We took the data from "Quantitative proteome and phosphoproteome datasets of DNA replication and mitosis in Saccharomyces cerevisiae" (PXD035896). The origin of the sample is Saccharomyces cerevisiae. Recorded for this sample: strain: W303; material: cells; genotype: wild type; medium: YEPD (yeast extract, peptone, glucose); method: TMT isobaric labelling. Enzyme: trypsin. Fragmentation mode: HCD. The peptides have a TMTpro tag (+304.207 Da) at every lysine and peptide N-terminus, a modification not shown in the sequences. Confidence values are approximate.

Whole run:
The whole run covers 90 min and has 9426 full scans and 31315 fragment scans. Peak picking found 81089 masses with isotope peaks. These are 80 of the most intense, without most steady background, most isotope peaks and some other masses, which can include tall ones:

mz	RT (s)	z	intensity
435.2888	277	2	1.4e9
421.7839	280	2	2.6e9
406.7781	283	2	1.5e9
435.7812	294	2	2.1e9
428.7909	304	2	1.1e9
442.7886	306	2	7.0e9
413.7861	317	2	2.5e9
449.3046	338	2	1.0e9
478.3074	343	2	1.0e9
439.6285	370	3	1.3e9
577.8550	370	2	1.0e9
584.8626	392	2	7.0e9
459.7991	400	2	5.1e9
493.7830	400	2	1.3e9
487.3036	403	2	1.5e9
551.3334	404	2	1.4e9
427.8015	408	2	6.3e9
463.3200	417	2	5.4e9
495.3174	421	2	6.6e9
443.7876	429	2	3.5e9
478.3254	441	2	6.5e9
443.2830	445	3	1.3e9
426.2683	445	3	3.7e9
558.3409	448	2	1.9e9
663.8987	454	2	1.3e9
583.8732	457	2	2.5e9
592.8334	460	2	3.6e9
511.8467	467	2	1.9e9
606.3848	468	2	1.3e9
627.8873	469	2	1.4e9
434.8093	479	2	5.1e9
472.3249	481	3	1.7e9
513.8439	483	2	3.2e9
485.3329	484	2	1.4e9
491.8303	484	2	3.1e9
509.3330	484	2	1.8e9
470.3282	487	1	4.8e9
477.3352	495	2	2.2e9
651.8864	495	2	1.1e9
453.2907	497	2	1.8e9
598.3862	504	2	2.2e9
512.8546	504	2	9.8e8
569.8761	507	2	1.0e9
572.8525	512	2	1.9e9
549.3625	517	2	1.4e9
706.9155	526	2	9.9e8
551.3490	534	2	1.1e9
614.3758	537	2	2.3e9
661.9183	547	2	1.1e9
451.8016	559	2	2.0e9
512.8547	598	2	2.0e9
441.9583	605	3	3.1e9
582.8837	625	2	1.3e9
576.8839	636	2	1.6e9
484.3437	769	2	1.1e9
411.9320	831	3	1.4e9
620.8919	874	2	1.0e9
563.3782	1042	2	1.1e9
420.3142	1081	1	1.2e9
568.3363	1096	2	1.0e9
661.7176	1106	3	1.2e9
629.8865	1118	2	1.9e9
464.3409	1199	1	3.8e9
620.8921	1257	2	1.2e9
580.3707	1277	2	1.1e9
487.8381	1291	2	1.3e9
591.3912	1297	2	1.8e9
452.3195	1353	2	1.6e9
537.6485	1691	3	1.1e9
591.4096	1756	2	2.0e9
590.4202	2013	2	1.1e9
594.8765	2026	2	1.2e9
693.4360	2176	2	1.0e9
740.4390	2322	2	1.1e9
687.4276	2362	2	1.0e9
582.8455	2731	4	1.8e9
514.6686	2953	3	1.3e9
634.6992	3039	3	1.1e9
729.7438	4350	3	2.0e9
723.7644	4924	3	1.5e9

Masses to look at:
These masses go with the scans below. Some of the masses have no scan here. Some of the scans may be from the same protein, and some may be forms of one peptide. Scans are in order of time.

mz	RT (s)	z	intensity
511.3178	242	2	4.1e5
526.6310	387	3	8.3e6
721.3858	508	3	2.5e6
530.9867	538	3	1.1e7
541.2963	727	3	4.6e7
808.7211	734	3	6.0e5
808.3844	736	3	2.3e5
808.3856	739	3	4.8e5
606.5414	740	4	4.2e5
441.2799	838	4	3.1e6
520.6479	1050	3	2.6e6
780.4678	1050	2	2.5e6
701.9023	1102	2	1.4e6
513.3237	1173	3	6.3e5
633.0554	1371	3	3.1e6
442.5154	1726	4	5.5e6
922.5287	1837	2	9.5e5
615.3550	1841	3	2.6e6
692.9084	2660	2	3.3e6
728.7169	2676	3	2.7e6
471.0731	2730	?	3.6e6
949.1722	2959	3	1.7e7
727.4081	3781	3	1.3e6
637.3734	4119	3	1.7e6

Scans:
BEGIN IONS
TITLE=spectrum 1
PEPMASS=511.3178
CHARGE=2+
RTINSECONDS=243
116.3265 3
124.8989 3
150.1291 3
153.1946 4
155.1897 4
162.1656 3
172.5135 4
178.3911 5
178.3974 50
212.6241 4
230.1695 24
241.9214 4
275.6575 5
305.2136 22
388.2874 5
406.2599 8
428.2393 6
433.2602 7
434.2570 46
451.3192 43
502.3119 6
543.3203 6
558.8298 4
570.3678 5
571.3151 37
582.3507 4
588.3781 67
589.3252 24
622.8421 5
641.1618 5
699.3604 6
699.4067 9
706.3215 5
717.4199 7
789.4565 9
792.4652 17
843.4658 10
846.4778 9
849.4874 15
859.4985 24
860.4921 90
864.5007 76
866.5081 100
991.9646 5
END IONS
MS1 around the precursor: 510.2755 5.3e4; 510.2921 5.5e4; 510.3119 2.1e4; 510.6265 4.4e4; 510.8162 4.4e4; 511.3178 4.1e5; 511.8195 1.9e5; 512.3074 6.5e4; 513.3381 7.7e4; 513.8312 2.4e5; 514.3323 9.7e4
What each peak is: no assignments
Sequence: unknown

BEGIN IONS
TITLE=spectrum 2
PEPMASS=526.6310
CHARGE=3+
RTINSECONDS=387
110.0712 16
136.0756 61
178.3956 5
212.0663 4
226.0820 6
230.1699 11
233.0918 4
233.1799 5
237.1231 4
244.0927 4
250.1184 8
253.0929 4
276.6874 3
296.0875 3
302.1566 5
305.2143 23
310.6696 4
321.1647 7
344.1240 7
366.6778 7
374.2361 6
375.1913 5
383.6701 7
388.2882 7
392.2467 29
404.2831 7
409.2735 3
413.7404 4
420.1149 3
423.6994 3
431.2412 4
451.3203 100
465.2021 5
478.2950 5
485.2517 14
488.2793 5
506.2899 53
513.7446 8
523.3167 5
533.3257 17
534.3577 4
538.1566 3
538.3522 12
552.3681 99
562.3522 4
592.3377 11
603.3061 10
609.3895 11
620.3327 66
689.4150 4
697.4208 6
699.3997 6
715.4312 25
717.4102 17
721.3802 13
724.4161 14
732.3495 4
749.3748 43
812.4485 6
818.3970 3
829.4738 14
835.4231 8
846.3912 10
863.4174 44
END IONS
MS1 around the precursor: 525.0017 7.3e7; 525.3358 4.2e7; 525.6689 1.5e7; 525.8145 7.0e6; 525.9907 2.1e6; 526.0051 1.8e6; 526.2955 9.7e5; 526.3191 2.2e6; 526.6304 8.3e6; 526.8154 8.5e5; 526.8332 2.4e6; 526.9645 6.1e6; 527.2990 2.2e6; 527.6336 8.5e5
What each peak is: 451.3203 = y1 +K, 431.2412 = y5^2, 404.2831 = b1 +V, 533.3257 = b2 +E, 717.4102 = b4 +PS, 699.3997 = b4-H2O, 689.4150 = a4, 110.0712 = immonium H, 305.2143 = whole tag
Sequence: VEPSSDHAK
Confidence in the match: 40%
Other candidates: another sequence or form (60%)
Protein: Putative uncharacterized protein YML101C-A (YML101C-A, Q6B0Z2), if the peptide is right

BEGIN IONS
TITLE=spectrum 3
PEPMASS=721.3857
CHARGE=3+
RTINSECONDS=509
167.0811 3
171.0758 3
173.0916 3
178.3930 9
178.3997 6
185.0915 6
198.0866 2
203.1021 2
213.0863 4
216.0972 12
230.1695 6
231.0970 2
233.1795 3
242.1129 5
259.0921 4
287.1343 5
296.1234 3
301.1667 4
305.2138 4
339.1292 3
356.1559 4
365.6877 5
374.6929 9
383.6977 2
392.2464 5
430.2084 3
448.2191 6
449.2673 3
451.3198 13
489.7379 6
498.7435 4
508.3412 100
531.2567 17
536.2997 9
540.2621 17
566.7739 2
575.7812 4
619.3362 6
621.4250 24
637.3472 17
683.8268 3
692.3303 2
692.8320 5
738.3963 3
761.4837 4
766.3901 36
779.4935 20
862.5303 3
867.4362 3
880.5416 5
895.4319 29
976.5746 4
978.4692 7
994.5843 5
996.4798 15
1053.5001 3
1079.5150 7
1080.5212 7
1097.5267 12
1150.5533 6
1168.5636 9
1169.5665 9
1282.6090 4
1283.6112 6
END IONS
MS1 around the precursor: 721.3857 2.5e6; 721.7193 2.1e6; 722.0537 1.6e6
What each peak is: 451.3198 = y1 +K, 508.3412 = y2 +G, 621.4250 = y3 +I, 779.4935 = y5 +GT, 880.5416 = y6 +T, 994.5843 = y7 +N, 392.2464 = b1 +S, 449.2673 = b2 +G, 536.2997 = b3 +S, 637.3472 = b4 +T, 766.3901 = b5 +E, 895.4319 = b6 +E, 996.4798 = b7 +T, 1097.5267 = b8 +T, 1168.5636 = b9 +A, 1282.6090 = b10 +N, 761.4837 = y5-H2O, 862.5303 = y6-H2O, 976.5746 = y7-H2O, 619.3362 = b4-H2O, 978.4692 = b7-H2O, 1079.5150 = b8-H2O, 1150.5533 = b9-H2O, 738.3963 = a5, 867.4362 = a6, 173.0916 = int(TA), 185.0915 = int(TT-H2O), 198.0866 = int(NT-H2O), 203.1021 = int(TT), 213.0863 = int(TE-H2O), 216.0972 = int(NT), 231.0970 = int(TE), 259.0921 = int(EE), 287.1343 = int(TAN), 305.2138 = whole tag, 1080.5212 = b8-H2O+i, 1169.5665 = b9+i, 1283.6112 = b10+i
Sequence: SGSTEETTANTGTIGK
Confidence in the match: 99%
Other candidates: none found
Protein: Transcription initiation factor TFIID subunit 14 (TAF14, P35189)

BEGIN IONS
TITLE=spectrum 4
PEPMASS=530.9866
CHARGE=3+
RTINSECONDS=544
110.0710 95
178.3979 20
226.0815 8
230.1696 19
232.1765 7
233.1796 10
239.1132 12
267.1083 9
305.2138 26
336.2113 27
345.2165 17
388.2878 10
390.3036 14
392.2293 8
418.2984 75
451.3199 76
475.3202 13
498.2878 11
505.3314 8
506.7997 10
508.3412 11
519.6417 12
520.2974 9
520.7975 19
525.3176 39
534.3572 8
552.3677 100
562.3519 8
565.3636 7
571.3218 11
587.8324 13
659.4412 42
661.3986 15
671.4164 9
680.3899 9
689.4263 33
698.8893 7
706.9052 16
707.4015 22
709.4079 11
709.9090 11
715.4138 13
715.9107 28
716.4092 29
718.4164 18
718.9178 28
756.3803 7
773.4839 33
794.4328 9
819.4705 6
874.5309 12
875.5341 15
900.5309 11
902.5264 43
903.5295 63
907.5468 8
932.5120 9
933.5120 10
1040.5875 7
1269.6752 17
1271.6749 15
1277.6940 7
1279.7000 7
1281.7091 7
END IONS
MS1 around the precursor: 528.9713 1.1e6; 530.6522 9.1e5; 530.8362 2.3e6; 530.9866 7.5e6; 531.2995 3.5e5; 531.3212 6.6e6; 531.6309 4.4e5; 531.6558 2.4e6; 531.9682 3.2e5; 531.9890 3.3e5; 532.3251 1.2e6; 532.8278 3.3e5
What each peak is: 451.3199 = y1 +K, 552.3677 = y2 +T, 689.4263 = y3 +H, 345.2165 = y3^2, 932.5120 = y5 +NE, 418.2984 = b1 +I, 659.4412 = b3 +LQ, 773.4839 = b4 +N, 902.5264 = b5 +E, 520.2974 = b6^2 +H, 534.3572 = y2-H2O, 671.4164 = y3-H2O, 336.2113 = y3-H2O^2, 390.3036 = a1, 874.5309 = a5, 239.1132 = int(HT), 267.1083 = int(EH), 110.0710 = immonium H, 305.2138 = whole tag, 933.5120 = y5+i
Sequence: ILQNEHTK
Confidence in the match: 99%
Other candidates: none found
Protein: Alpha1-proteinase inhibitor-degradation deficient protein 37 (ADD37, Q03233)

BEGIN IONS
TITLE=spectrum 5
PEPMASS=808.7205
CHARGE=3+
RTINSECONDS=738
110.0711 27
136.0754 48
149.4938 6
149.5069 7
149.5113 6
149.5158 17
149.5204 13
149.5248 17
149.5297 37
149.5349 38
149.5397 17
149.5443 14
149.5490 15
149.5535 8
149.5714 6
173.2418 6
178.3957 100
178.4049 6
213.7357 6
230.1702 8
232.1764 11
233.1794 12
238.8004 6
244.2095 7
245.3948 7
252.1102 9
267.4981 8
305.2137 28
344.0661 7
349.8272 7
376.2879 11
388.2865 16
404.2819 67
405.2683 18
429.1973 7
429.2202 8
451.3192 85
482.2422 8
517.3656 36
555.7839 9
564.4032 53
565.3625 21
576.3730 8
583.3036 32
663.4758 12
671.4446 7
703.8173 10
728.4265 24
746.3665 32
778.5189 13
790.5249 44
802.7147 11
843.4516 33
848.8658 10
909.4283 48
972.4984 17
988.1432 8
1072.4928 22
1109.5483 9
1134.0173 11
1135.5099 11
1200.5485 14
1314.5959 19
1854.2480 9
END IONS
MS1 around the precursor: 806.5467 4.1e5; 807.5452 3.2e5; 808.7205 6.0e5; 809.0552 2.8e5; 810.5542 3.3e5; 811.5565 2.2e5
What each peak is: 451.3192 = y1 +K, 565.3625 = y2 +N, 728.4265 = y3 +Y, 843.4516 = y4 +D, 972.4984 = y5 +E, 1109.5483 = y6 +H, 583.3036 = b2 +YD, 746.3665 = b3 +Y, 909.4283 = b4 +Y, 1072.4928 = b5 +Y, 1200.5485 = b6 +Q, 1314.5959 = b7 +N, 802.7147 = precursor-NH3^3, 110.0711 = immonium H, 136.0754 = immonium Y, 305.2137 = whole tag
Sequence: YDYYYQNHEDYNK picked at isotope +1
Confidence in the match: 99%
Other candidates: none found
Protein: Meiotic sister-chromatid recombination protein 3 (MSC3, Q05812)

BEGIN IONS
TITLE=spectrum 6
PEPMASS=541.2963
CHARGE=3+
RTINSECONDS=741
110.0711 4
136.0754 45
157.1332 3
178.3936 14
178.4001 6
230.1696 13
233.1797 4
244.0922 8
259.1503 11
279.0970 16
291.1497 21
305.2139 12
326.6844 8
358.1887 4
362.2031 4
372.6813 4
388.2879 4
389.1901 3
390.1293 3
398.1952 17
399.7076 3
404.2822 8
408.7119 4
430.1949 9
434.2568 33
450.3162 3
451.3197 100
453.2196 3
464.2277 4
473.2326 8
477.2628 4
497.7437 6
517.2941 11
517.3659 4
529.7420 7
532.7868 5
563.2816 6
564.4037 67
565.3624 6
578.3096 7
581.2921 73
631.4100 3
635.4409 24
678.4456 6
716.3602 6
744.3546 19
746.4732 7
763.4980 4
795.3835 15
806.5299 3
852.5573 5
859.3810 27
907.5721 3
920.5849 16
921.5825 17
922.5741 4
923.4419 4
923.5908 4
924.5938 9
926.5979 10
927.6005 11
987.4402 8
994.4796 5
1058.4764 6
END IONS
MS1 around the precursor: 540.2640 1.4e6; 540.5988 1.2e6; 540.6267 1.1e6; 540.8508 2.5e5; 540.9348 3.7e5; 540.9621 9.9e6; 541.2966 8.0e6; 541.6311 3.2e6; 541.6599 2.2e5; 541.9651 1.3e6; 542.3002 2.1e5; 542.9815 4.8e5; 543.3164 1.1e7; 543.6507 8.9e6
What each peak is: 451.3197 = y1 +K, 564.4037 = y2 +L, 635.4409 = y3 +A, 763.4980 = y4 +Q, 434.2568 = b1 +E, 581.2921 = b2 +M[Oxidation], 744.3546 = b3 +Y, 859.3810 = b4 +D, 987.4402 = b5 +Q, 1058.4764 = b6 +A, 746.4732 = y4-NH3, 517.2941 = b2-CH4SO, 563.2816 = b2-H2O, 795.3835 = b4-CH4SO, 923.4419 = b5-CH4SO, 994.4796 = b6-CH4SO, 716.3602 = a3, 244.0922 = int(DQ), 279.0970 = int(YD), 136.0754 = immonium Y, 305.2139 = whole tag
Sequence: EM[Oxidation]YDQALK
Confidence in the match: 99%
Other candidates: none found
Protein: Meiotic sister-chromatid recombination protein 3 (MSC3, Q05812)

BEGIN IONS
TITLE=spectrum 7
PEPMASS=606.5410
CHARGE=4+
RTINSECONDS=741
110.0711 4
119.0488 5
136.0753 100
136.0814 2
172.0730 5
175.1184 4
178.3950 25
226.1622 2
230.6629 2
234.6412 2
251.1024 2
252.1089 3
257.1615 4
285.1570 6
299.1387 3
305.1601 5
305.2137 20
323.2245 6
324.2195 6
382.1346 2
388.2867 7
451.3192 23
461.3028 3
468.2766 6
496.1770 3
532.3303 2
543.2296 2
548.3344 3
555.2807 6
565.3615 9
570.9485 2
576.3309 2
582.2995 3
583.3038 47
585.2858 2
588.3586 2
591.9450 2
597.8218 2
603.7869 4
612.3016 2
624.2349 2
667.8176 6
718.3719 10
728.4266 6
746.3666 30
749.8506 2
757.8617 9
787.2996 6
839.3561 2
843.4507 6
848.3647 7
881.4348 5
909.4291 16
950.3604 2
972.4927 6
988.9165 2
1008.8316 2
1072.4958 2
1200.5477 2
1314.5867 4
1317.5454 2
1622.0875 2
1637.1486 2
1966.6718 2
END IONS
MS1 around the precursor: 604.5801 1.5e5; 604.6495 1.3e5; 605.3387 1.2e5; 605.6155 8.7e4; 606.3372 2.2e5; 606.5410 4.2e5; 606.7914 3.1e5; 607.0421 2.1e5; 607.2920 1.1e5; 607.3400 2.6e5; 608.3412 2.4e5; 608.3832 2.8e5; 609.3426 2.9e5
What each peak is: 451.3192 = y1 +K, 226.1622 = y1^2, 565.3615 = y2 +N, 728.4266 = y3 +Y, 843.4507 = y4 +D, 972.4927 = y5 +E, 555.2807 = y6^2 +H, 612.3016 = y7^2 +N, 757.8617 = y9^2 +YQ, 468.2766 = b1 +Y, 583.3038 = b2 +D, 746.3666 = b3 +Y, 909.4291 = b4 +Y, 1072.4958 = b5 +Y, 1200.5477 = b6 +Q, 1314.5867 = b7 +N, 848.3647 = b10^2 +HED, 548.3344 = y2-NH3, 603.7869 = y7-NH3^2, 667.8176 = y8-NH3^2, 839.3561 = b10-H2O^2, 718.3719 = a3, 881.4348 = a4, 252.1089 = int(NH), 382.1346 = int(HED), 496.1770 = int(NHED), 543.2296 = int(YQNH), 110.0711 = immonium H, 136.0753 = immonium Y, 305.2137 = whole tag
Sequence: YDYYYQNHEDYNK
Confidence in the match: 99%
Other candidates: none found
Protein: Meiotic sister-chromatid recombination protein 3 (MSC3, Q05812)

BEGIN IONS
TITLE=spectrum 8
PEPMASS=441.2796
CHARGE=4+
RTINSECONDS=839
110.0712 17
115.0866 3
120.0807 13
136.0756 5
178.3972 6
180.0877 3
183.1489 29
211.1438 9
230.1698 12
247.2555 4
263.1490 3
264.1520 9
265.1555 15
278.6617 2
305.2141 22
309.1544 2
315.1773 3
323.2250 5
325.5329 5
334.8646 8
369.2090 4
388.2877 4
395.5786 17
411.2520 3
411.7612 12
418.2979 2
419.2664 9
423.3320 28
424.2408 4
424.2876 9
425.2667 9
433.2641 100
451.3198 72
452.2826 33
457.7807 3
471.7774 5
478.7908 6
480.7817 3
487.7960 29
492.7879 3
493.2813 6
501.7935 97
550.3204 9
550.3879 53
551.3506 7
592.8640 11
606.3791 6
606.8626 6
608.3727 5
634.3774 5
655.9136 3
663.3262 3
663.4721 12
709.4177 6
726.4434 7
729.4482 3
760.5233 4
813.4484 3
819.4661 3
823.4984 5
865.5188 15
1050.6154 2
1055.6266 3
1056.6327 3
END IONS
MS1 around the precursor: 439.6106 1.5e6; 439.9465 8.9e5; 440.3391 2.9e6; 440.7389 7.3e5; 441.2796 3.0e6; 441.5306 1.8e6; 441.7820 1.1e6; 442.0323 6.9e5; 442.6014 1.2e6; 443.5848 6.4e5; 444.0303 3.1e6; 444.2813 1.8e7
What each peak is: 451.3198 = y1 +K, 550.3879 = y2 +V, 663.4721 = y3 +L, 760.5233 = y4 +P, 606.3791 = y8^2, 655.9136 = y9^2 +V, 452.2826 = b1 +F, 551.3506 = b2 +V, 608.3727 = b3 +G, 709.4177 = b4 +T, 865.5188 = b5 +R, 433.2641 = b5^2, 501.7935 = b6^2 +H, 334.8646 = b6^3, 550.3204 = b7^2 +P, 606.8626 = b8^2 +L, 492.7879 = b6-H2O^2, 493.2813 = b6-NH3^2, 424.2876 = a1, 183.1489 = int(PL-CO), 211.1438 = int(PL), 315.1773 = int(GTR), 110.0712 = immonium H, 120.0807 = immonium F, 305.2141 = whole tag
Sequence: FVGTRHPLVK
Confidence in the match: 99%
Other candidates: none found
Protein: Alpha-ketoglutarate dehydrogenase subunit 4, mitochondrial (YMR31, P19955)

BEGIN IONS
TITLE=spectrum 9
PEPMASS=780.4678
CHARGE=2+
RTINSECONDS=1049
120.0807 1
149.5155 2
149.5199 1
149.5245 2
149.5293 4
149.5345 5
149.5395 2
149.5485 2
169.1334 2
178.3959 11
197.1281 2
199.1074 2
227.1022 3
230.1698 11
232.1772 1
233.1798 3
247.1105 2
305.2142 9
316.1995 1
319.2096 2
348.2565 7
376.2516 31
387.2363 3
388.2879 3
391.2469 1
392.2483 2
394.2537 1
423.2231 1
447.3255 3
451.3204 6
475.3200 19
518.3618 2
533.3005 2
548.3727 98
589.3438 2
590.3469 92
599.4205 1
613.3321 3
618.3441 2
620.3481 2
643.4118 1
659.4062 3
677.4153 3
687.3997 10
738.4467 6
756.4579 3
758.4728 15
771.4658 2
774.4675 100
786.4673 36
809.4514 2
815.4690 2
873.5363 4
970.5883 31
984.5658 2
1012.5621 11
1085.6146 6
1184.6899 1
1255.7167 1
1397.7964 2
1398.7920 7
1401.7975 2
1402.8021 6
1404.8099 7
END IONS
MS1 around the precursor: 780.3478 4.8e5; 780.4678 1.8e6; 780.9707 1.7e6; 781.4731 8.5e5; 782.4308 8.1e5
What each peak is: 451.3204 = y1 +K, 548.3727 = y2 +P, 677.4153 = y3 +E, 774.4675 = y4 +P, 873.5363 = y5 +V, 970.5883 = y6 +P, 1085.6146 = y7 +D, 1184.6899 = y8 +V, 376.2516 = b1 +A, 475.3200 = b2 +V, 590.3469 = b3 +D, 687.3997 = b4 +P, 786.4673 = b5 +V, 1012.5621 = b7 +PE, 659.4062 = y3-H2O, 756.4579 = y4-H2O, 348.2565 = a1, 447.3255 = a2, 758.4728 = a5, 984.5658 = a7, 771.4658 = precursor-H2O^2, 169.1334 = int(PV-CO), 197.1281 = int(PV), 199.1074 = int(PE-CO), 227.1022 = int(PE), 423.2231 = int(PVPE), 305.2142 = whole tag
Sequence: AVDPVPEPK
Confidence in the match: 99%
Other candidates: none found
Protein: Meiotic sister-chromatid recombination protein 3 (MSC3, Q05812)

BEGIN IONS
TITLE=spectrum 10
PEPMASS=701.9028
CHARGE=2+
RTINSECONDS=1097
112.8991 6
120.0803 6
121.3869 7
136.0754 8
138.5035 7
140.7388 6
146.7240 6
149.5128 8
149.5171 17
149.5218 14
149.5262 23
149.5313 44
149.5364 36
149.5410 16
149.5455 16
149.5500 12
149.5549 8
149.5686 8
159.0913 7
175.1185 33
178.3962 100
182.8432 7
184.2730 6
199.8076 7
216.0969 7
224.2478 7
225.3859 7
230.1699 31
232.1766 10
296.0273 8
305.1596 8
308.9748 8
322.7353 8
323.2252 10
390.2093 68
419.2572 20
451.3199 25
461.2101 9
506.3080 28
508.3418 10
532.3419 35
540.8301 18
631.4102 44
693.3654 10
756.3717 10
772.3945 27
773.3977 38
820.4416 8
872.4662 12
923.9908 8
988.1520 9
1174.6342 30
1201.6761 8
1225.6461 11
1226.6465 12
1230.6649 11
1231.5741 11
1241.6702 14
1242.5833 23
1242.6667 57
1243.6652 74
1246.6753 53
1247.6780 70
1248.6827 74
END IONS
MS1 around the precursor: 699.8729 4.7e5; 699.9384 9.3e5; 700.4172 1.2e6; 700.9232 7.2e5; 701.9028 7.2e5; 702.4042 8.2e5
What each peak is: 175.1185 = y1 +R, 390.2093 = y3 +SQ, 772.3945 = y7, 419.2572 = b1 +N, 532.3419 = b2 +L, 631.4102 = b3 +V
Sequence: NLVPLGDSQR
Confidence in the match: 95%
Other candidates: none found
Protein: Meiotic sister-chromatid recombination protein 3 (MSC3, Q05812)

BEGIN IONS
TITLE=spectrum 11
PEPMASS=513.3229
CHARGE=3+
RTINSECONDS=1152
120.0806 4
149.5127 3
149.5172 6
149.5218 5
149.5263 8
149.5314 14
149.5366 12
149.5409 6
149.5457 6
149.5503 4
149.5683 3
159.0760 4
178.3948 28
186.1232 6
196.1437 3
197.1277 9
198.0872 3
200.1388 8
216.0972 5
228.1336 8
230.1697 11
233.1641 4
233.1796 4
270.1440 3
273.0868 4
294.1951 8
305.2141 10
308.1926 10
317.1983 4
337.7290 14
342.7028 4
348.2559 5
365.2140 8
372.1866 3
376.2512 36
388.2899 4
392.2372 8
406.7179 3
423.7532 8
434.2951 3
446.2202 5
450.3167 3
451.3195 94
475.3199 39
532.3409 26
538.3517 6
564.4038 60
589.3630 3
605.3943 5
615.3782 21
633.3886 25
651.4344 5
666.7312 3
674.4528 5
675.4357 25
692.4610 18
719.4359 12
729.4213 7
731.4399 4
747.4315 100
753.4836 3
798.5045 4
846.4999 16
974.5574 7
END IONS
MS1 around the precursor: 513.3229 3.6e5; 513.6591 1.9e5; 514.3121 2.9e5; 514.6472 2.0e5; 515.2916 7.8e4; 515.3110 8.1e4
What each peak is: 451.3195 = y1 +K, 564.4038 = y2 +L, 692.4610 = y3 +Q, 376.2512 = b1 +A, 475.3199 = b2 +V, 532.3409 = b3 +G, 633.3886 = b4 +T, 747.4315 = b5 +N, 846.4999 = b6 +V, 974.5574 = b7 +Q, 434.2951 = y1-NH3, 674.4528 = y3-H2O, 675.4357 = y3-NH3, 615.3782 = b4-H2O, 729.4213 = b5-H2O, 348.2559 = a1, 605.3943 = a4, 719.4359 = a5, 159.0760 = int(GT), 198.0872 = int(TN-H2O), 200.1388 = int(VQ-CO), 216.0972 = int(TN), 228.1336 = int(VQ), 372.1866 = int(VGTN), 305.2141 = whole tag
Sequence: AVGTNVQLK
Confidence in the match: 99%
Other candidates: none found
Protein: 4-hydroxy-4-methyl-2-oxoglutarate aldolase (YER010C, P40011)

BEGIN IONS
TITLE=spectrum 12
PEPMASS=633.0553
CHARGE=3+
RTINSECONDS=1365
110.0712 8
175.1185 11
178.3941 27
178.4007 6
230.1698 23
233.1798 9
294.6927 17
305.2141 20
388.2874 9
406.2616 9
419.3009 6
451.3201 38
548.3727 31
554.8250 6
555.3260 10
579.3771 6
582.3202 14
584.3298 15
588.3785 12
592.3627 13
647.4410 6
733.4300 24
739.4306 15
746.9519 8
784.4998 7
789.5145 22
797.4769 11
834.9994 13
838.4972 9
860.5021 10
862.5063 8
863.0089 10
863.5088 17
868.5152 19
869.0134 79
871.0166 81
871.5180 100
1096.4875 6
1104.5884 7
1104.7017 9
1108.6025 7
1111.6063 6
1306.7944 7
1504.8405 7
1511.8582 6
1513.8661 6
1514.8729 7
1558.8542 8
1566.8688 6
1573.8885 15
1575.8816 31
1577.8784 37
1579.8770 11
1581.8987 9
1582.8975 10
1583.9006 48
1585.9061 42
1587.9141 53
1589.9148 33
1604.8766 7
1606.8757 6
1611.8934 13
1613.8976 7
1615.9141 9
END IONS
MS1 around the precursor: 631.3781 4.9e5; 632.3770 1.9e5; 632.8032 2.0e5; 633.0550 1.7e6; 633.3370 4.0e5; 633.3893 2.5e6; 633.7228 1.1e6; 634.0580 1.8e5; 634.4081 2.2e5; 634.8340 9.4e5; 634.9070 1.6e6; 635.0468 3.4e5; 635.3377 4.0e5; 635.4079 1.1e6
What each peak is: 451.3201 = y1 +K, 579.3771 = y2 +Q, 789.5145 = y4 +PL, 406.2616 = b1 +T, 592.3627 = b3 +SV, 739.4306 = b4 +F, 838.4972 = b5 +V, 554.8250 = b7^2 +NR, 305.2141 = whole tag
Sequence: TSVFVNRPLQK
Confidence in the match: 90%
Other candidates: none found
Protein: Alpha-ketoglutarate dehydrogenase subunit 4, mitochondrial (YMR31, P19955)

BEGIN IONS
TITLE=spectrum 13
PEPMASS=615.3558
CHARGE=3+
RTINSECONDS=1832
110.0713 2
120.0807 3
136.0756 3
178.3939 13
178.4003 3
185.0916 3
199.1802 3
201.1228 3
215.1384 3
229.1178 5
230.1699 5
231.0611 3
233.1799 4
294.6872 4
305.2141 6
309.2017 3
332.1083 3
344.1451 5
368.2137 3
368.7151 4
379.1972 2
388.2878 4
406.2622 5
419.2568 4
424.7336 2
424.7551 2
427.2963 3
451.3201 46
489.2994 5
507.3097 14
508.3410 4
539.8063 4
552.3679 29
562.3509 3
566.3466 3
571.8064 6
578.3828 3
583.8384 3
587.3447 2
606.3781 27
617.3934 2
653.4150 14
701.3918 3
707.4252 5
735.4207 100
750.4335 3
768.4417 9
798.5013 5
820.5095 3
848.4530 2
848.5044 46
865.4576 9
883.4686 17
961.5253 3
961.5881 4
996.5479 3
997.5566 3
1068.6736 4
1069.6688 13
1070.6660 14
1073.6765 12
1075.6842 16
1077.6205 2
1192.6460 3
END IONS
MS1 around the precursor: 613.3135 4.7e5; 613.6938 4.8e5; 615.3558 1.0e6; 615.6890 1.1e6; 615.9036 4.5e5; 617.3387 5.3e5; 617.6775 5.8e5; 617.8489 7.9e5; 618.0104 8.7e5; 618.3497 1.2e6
What each peak is: 451.3201 = y1 +K, 552.3679 = y2 +T, 653.4150 = y3 +T, 768.4417 = y4 +D, 883.4686 = y5 +D, 996.5479 = y6 +I, 406.2622 = b1 +T, 507.3097 = b2 +T, 606.3781 = b3 +V, 735.4207 = b4 +E, 848.5044 = b5 +I, 961.5881 = b6 +I, 750.4335 = y4-H2O, 865.4576 = y5-H2O, 489.2994 = b2-H2O, 578.3828 = a3, 707.4252 = a4, 820.5095 = a5, 201.1228 = int(TV), 229.1178 = int(VE), 231.0611 = int(DD), 332.1083 = int(DDT), 344.1451 = int(IDD), 305.2141 = whole tag, 997.5566 = y6+i
Sequence: TTVEIIDDTTK
Confidence in the match: 99%
Other candidates: none found
Protein: Protein WHI3 (WHI3, P34761)

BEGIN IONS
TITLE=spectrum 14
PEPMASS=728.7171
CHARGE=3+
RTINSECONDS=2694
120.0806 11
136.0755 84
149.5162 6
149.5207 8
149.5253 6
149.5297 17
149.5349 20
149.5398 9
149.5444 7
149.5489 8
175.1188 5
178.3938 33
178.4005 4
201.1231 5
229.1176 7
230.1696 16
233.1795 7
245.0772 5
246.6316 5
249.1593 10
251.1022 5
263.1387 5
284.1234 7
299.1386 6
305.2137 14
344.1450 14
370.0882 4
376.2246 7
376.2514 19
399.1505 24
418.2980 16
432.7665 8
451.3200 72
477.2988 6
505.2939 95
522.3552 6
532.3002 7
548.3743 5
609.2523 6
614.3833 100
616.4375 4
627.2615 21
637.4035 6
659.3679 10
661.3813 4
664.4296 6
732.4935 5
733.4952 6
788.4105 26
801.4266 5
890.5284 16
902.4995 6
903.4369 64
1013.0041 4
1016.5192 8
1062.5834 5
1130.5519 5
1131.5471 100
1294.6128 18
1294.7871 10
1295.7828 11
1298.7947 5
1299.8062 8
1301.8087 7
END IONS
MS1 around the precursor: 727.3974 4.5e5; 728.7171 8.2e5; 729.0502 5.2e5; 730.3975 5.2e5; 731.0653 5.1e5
What each peak is: 451.3200 = y1 +K, 614.3833 = y2 +Y, 890.5284 = y4 +YI, 376.2514 = b1 +A, 505.2939 = b2 +E, 659.3679 = b4 +PG, 788.4105 = b5 +E, 903.4369 = b6 +D, 1016.5192 = b7 +L, 1131.5471 = b8 +D, 1294.6128 = b9 +Y, 477.2988 = a2, 201.1231 = int(DL-CO), 229.1176 = int(DL), 245.0772 = int(ED), 284.1234 = int(EPG), 344.1450 = int(DLD), 399.1505 = int(PGED), 627.2615 = int(PGEDLD), 136.0755 = immonium Y, 305.2137 = whole tag
Sequence: AEPGEDLDYYIYK
Confidence in the match: 99%
Other candidates: none found
Protein: Oxysterol-binding protein homolog 7 (OSH7, P38755)

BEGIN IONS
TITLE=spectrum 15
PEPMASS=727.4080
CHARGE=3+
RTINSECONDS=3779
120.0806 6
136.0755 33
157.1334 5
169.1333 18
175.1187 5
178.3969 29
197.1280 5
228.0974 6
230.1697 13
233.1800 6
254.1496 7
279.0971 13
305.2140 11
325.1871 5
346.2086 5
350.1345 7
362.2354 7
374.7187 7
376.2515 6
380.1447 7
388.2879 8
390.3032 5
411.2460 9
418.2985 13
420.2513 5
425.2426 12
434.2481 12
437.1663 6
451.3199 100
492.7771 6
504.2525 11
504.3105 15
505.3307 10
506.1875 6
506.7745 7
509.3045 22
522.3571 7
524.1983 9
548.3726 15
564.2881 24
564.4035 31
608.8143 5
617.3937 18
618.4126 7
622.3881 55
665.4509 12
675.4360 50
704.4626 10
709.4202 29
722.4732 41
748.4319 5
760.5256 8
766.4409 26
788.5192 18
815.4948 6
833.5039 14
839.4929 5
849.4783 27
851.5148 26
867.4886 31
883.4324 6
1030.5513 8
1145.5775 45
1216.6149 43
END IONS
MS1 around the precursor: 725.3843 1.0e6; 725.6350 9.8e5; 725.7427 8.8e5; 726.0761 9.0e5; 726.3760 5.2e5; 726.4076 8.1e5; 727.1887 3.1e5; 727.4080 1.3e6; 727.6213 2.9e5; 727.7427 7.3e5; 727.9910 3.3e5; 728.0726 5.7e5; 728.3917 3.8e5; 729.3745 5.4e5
What each peak is: 451.3199 = y1 +K, 564.4035 = y2 +I, 665.4509 = y3 +T, 722.4732 = y4 +G, 851.5148 = y5 +E, 362.2354 = b1 +G, 509.3045 = b2 +F, 622.3881 = b3 +I, 709.4202 = b4 +S, 766.4409 = b5 +G, 867.4886 = b6 +T, 1030.5513 = b7 +Y, 1145.5775 = b8 +D, 1216.6149 = b9 +A, 704.4626 = y4-H2O, 833.5039 = y5-H2O, 748.4319 = b5-H2O, 849.4783 = b6-H2O, 839.4929 = a6, 279.0971 = int(YD), 350.1345 = int(YDA), 380.1447 = int(TYD), 437.1663 = int(GTYD), 120.0806 = immonium F, 136.0755 = immonium Y, 305.2140 = whole tag
Sequence: GFISGTYDAIEGTIK
Confidence in the match: 99%
Other candidates: none found
Protein: Oxysterol-binding protein homolog 7 (OSH7, P38755)

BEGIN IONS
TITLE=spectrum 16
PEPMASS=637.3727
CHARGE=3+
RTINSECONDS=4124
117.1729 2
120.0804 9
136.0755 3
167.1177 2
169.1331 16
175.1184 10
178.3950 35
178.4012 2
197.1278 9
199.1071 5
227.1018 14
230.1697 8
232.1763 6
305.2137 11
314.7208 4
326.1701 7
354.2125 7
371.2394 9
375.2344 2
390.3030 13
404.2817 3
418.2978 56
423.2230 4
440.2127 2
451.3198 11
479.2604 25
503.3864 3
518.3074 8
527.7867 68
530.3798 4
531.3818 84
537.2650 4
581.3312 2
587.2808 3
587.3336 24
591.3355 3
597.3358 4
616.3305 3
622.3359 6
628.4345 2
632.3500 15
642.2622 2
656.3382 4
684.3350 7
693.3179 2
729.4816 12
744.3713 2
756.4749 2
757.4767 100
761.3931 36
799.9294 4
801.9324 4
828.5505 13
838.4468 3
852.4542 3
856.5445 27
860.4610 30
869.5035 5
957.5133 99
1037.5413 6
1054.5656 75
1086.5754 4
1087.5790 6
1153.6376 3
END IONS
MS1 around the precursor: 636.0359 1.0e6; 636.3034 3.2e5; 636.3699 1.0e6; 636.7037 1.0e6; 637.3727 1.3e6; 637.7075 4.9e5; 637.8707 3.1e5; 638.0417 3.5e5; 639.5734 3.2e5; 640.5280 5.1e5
What each peak is: 175.1184 = y1 +R, 371.2394 = y3 +PV, 518.3074 = y4 +F, 632.3500 = y5 +N, 761.3931 = y6 +E, 860.4610 = y7 +V, 957.5133 = y8 +P, 479.2604 = y8^2, 1054.5656 = y9 +P, 527.7867 = y9^2, 1153.6376 = y10 +V, 418.2978 = b1 +I, 531.3818 = b2 +L, 628.4345 = b3 +P, 757.4767 = b4 +E, 856.5445 = b5 +V, 354.2125 = y3-NH3, 744.3713 = y6-NH3, 1037.5413 = y9-NH3, 390.3030 = a1, 503.3864 = a2, 729.4816 = a4, 828.5505 = a5, 169.1331 = int(VP-CO), 197.1278 = int(VP), 199.1071 = int(PE-CO), 227.1018 = int(PE), 326.1701 = int(PEV), 423.2230 = int(PEVP), 440.2127 = int(PVEN), 537.2650 = int(PPVEN), 587.2808 = int(PVENF), 684.3350 = int(PPVENF), 120.0804 = immonium F, 305.2137 = whole tag
Sequence: ILPEVPPVENFPVR
Confidence in the match: 99%
Other candidates: none found
Protein: Transcription initiation factor TFIID subunit 14 (TAF14, P35189)

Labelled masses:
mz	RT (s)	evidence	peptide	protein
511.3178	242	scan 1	unlabelled	-
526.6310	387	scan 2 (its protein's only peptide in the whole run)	VEPSSDHAK (only a guess)	YML101C-A, if the peptide is right (rests on one peptide)
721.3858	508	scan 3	SGSTEETTANTGTIGK	TAF14
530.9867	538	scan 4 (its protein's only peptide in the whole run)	ILQNEHTK	ADD37 (rests on one peptide)
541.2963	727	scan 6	EM[Oxidation]YDQALK	MSC3
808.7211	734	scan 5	YDYYYQNHEDYNK picked at isotope +1	MSC3
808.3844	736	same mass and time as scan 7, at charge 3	YDYYYQNHEDYNK	MSC3
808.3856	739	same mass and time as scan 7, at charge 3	YDYYYQNHEDYNK	MSC3
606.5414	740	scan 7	YDYYYQNHEDYNK	MSC3
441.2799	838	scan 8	FVGTRHPLVK	YMR31
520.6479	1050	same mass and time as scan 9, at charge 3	AVDPVPEPK	MSC3
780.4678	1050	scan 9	AVDPVPEPK	MSC3
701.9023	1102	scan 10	NLVPLGDSQR	MSC3
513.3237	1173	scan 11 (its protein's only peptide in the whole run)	AVGTNVQLK	YER010C (rests on one peptide)
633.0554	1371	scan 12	TSVFVNRPLQK	YMR31
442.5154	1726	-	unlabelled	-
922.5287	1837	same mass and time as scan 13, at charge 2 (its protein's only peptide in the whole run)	TTVEIIDDTTK	WHI3 (rests on one peptide)
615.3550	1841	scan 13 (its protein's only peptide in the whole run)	TTVEIIDDTTK	WHI3 (rests on one peptide)
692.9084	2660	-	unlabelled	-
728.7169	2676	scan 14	AEPGEDLDYYIYK	OSH7
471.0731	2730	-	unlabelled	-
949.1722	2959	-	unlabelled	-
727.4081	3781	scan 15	GFISGTYDAIEGTIK	OSH7
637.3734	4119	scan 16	ILPEVPPVENFPVR	TAF14

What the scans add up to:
- Scans 3 and 16: 2 peptides of Transcription initiation factor TFIID subunit 14 (TAF14, P35189). These scans cover residues 17-30 and 134-149 of its 244 residues.
- Scans 5, 6, 7, 9 and 10: 4 peptides of Meiotic sister-chromatid recombination protein 3 (MSC3, Q05812). These scans cover residues 18-30, 195-204, 441-449 and 459-466 of its 728 residues.
- Scans 8 and 12: 2 peptides of Alpha-ketoglutarate dehydrogenase subunit 4, mitochondrial (YMR31, P19955). These scans cover residues 19-28 and 81-91 of its 123 residues.
- Scans 14 and 15: 2 peptides of Oxysterol-binding protein homolog 7 (OSH7, P38755). These scans cover residues 257-271 and 380-392 of its 437 residues.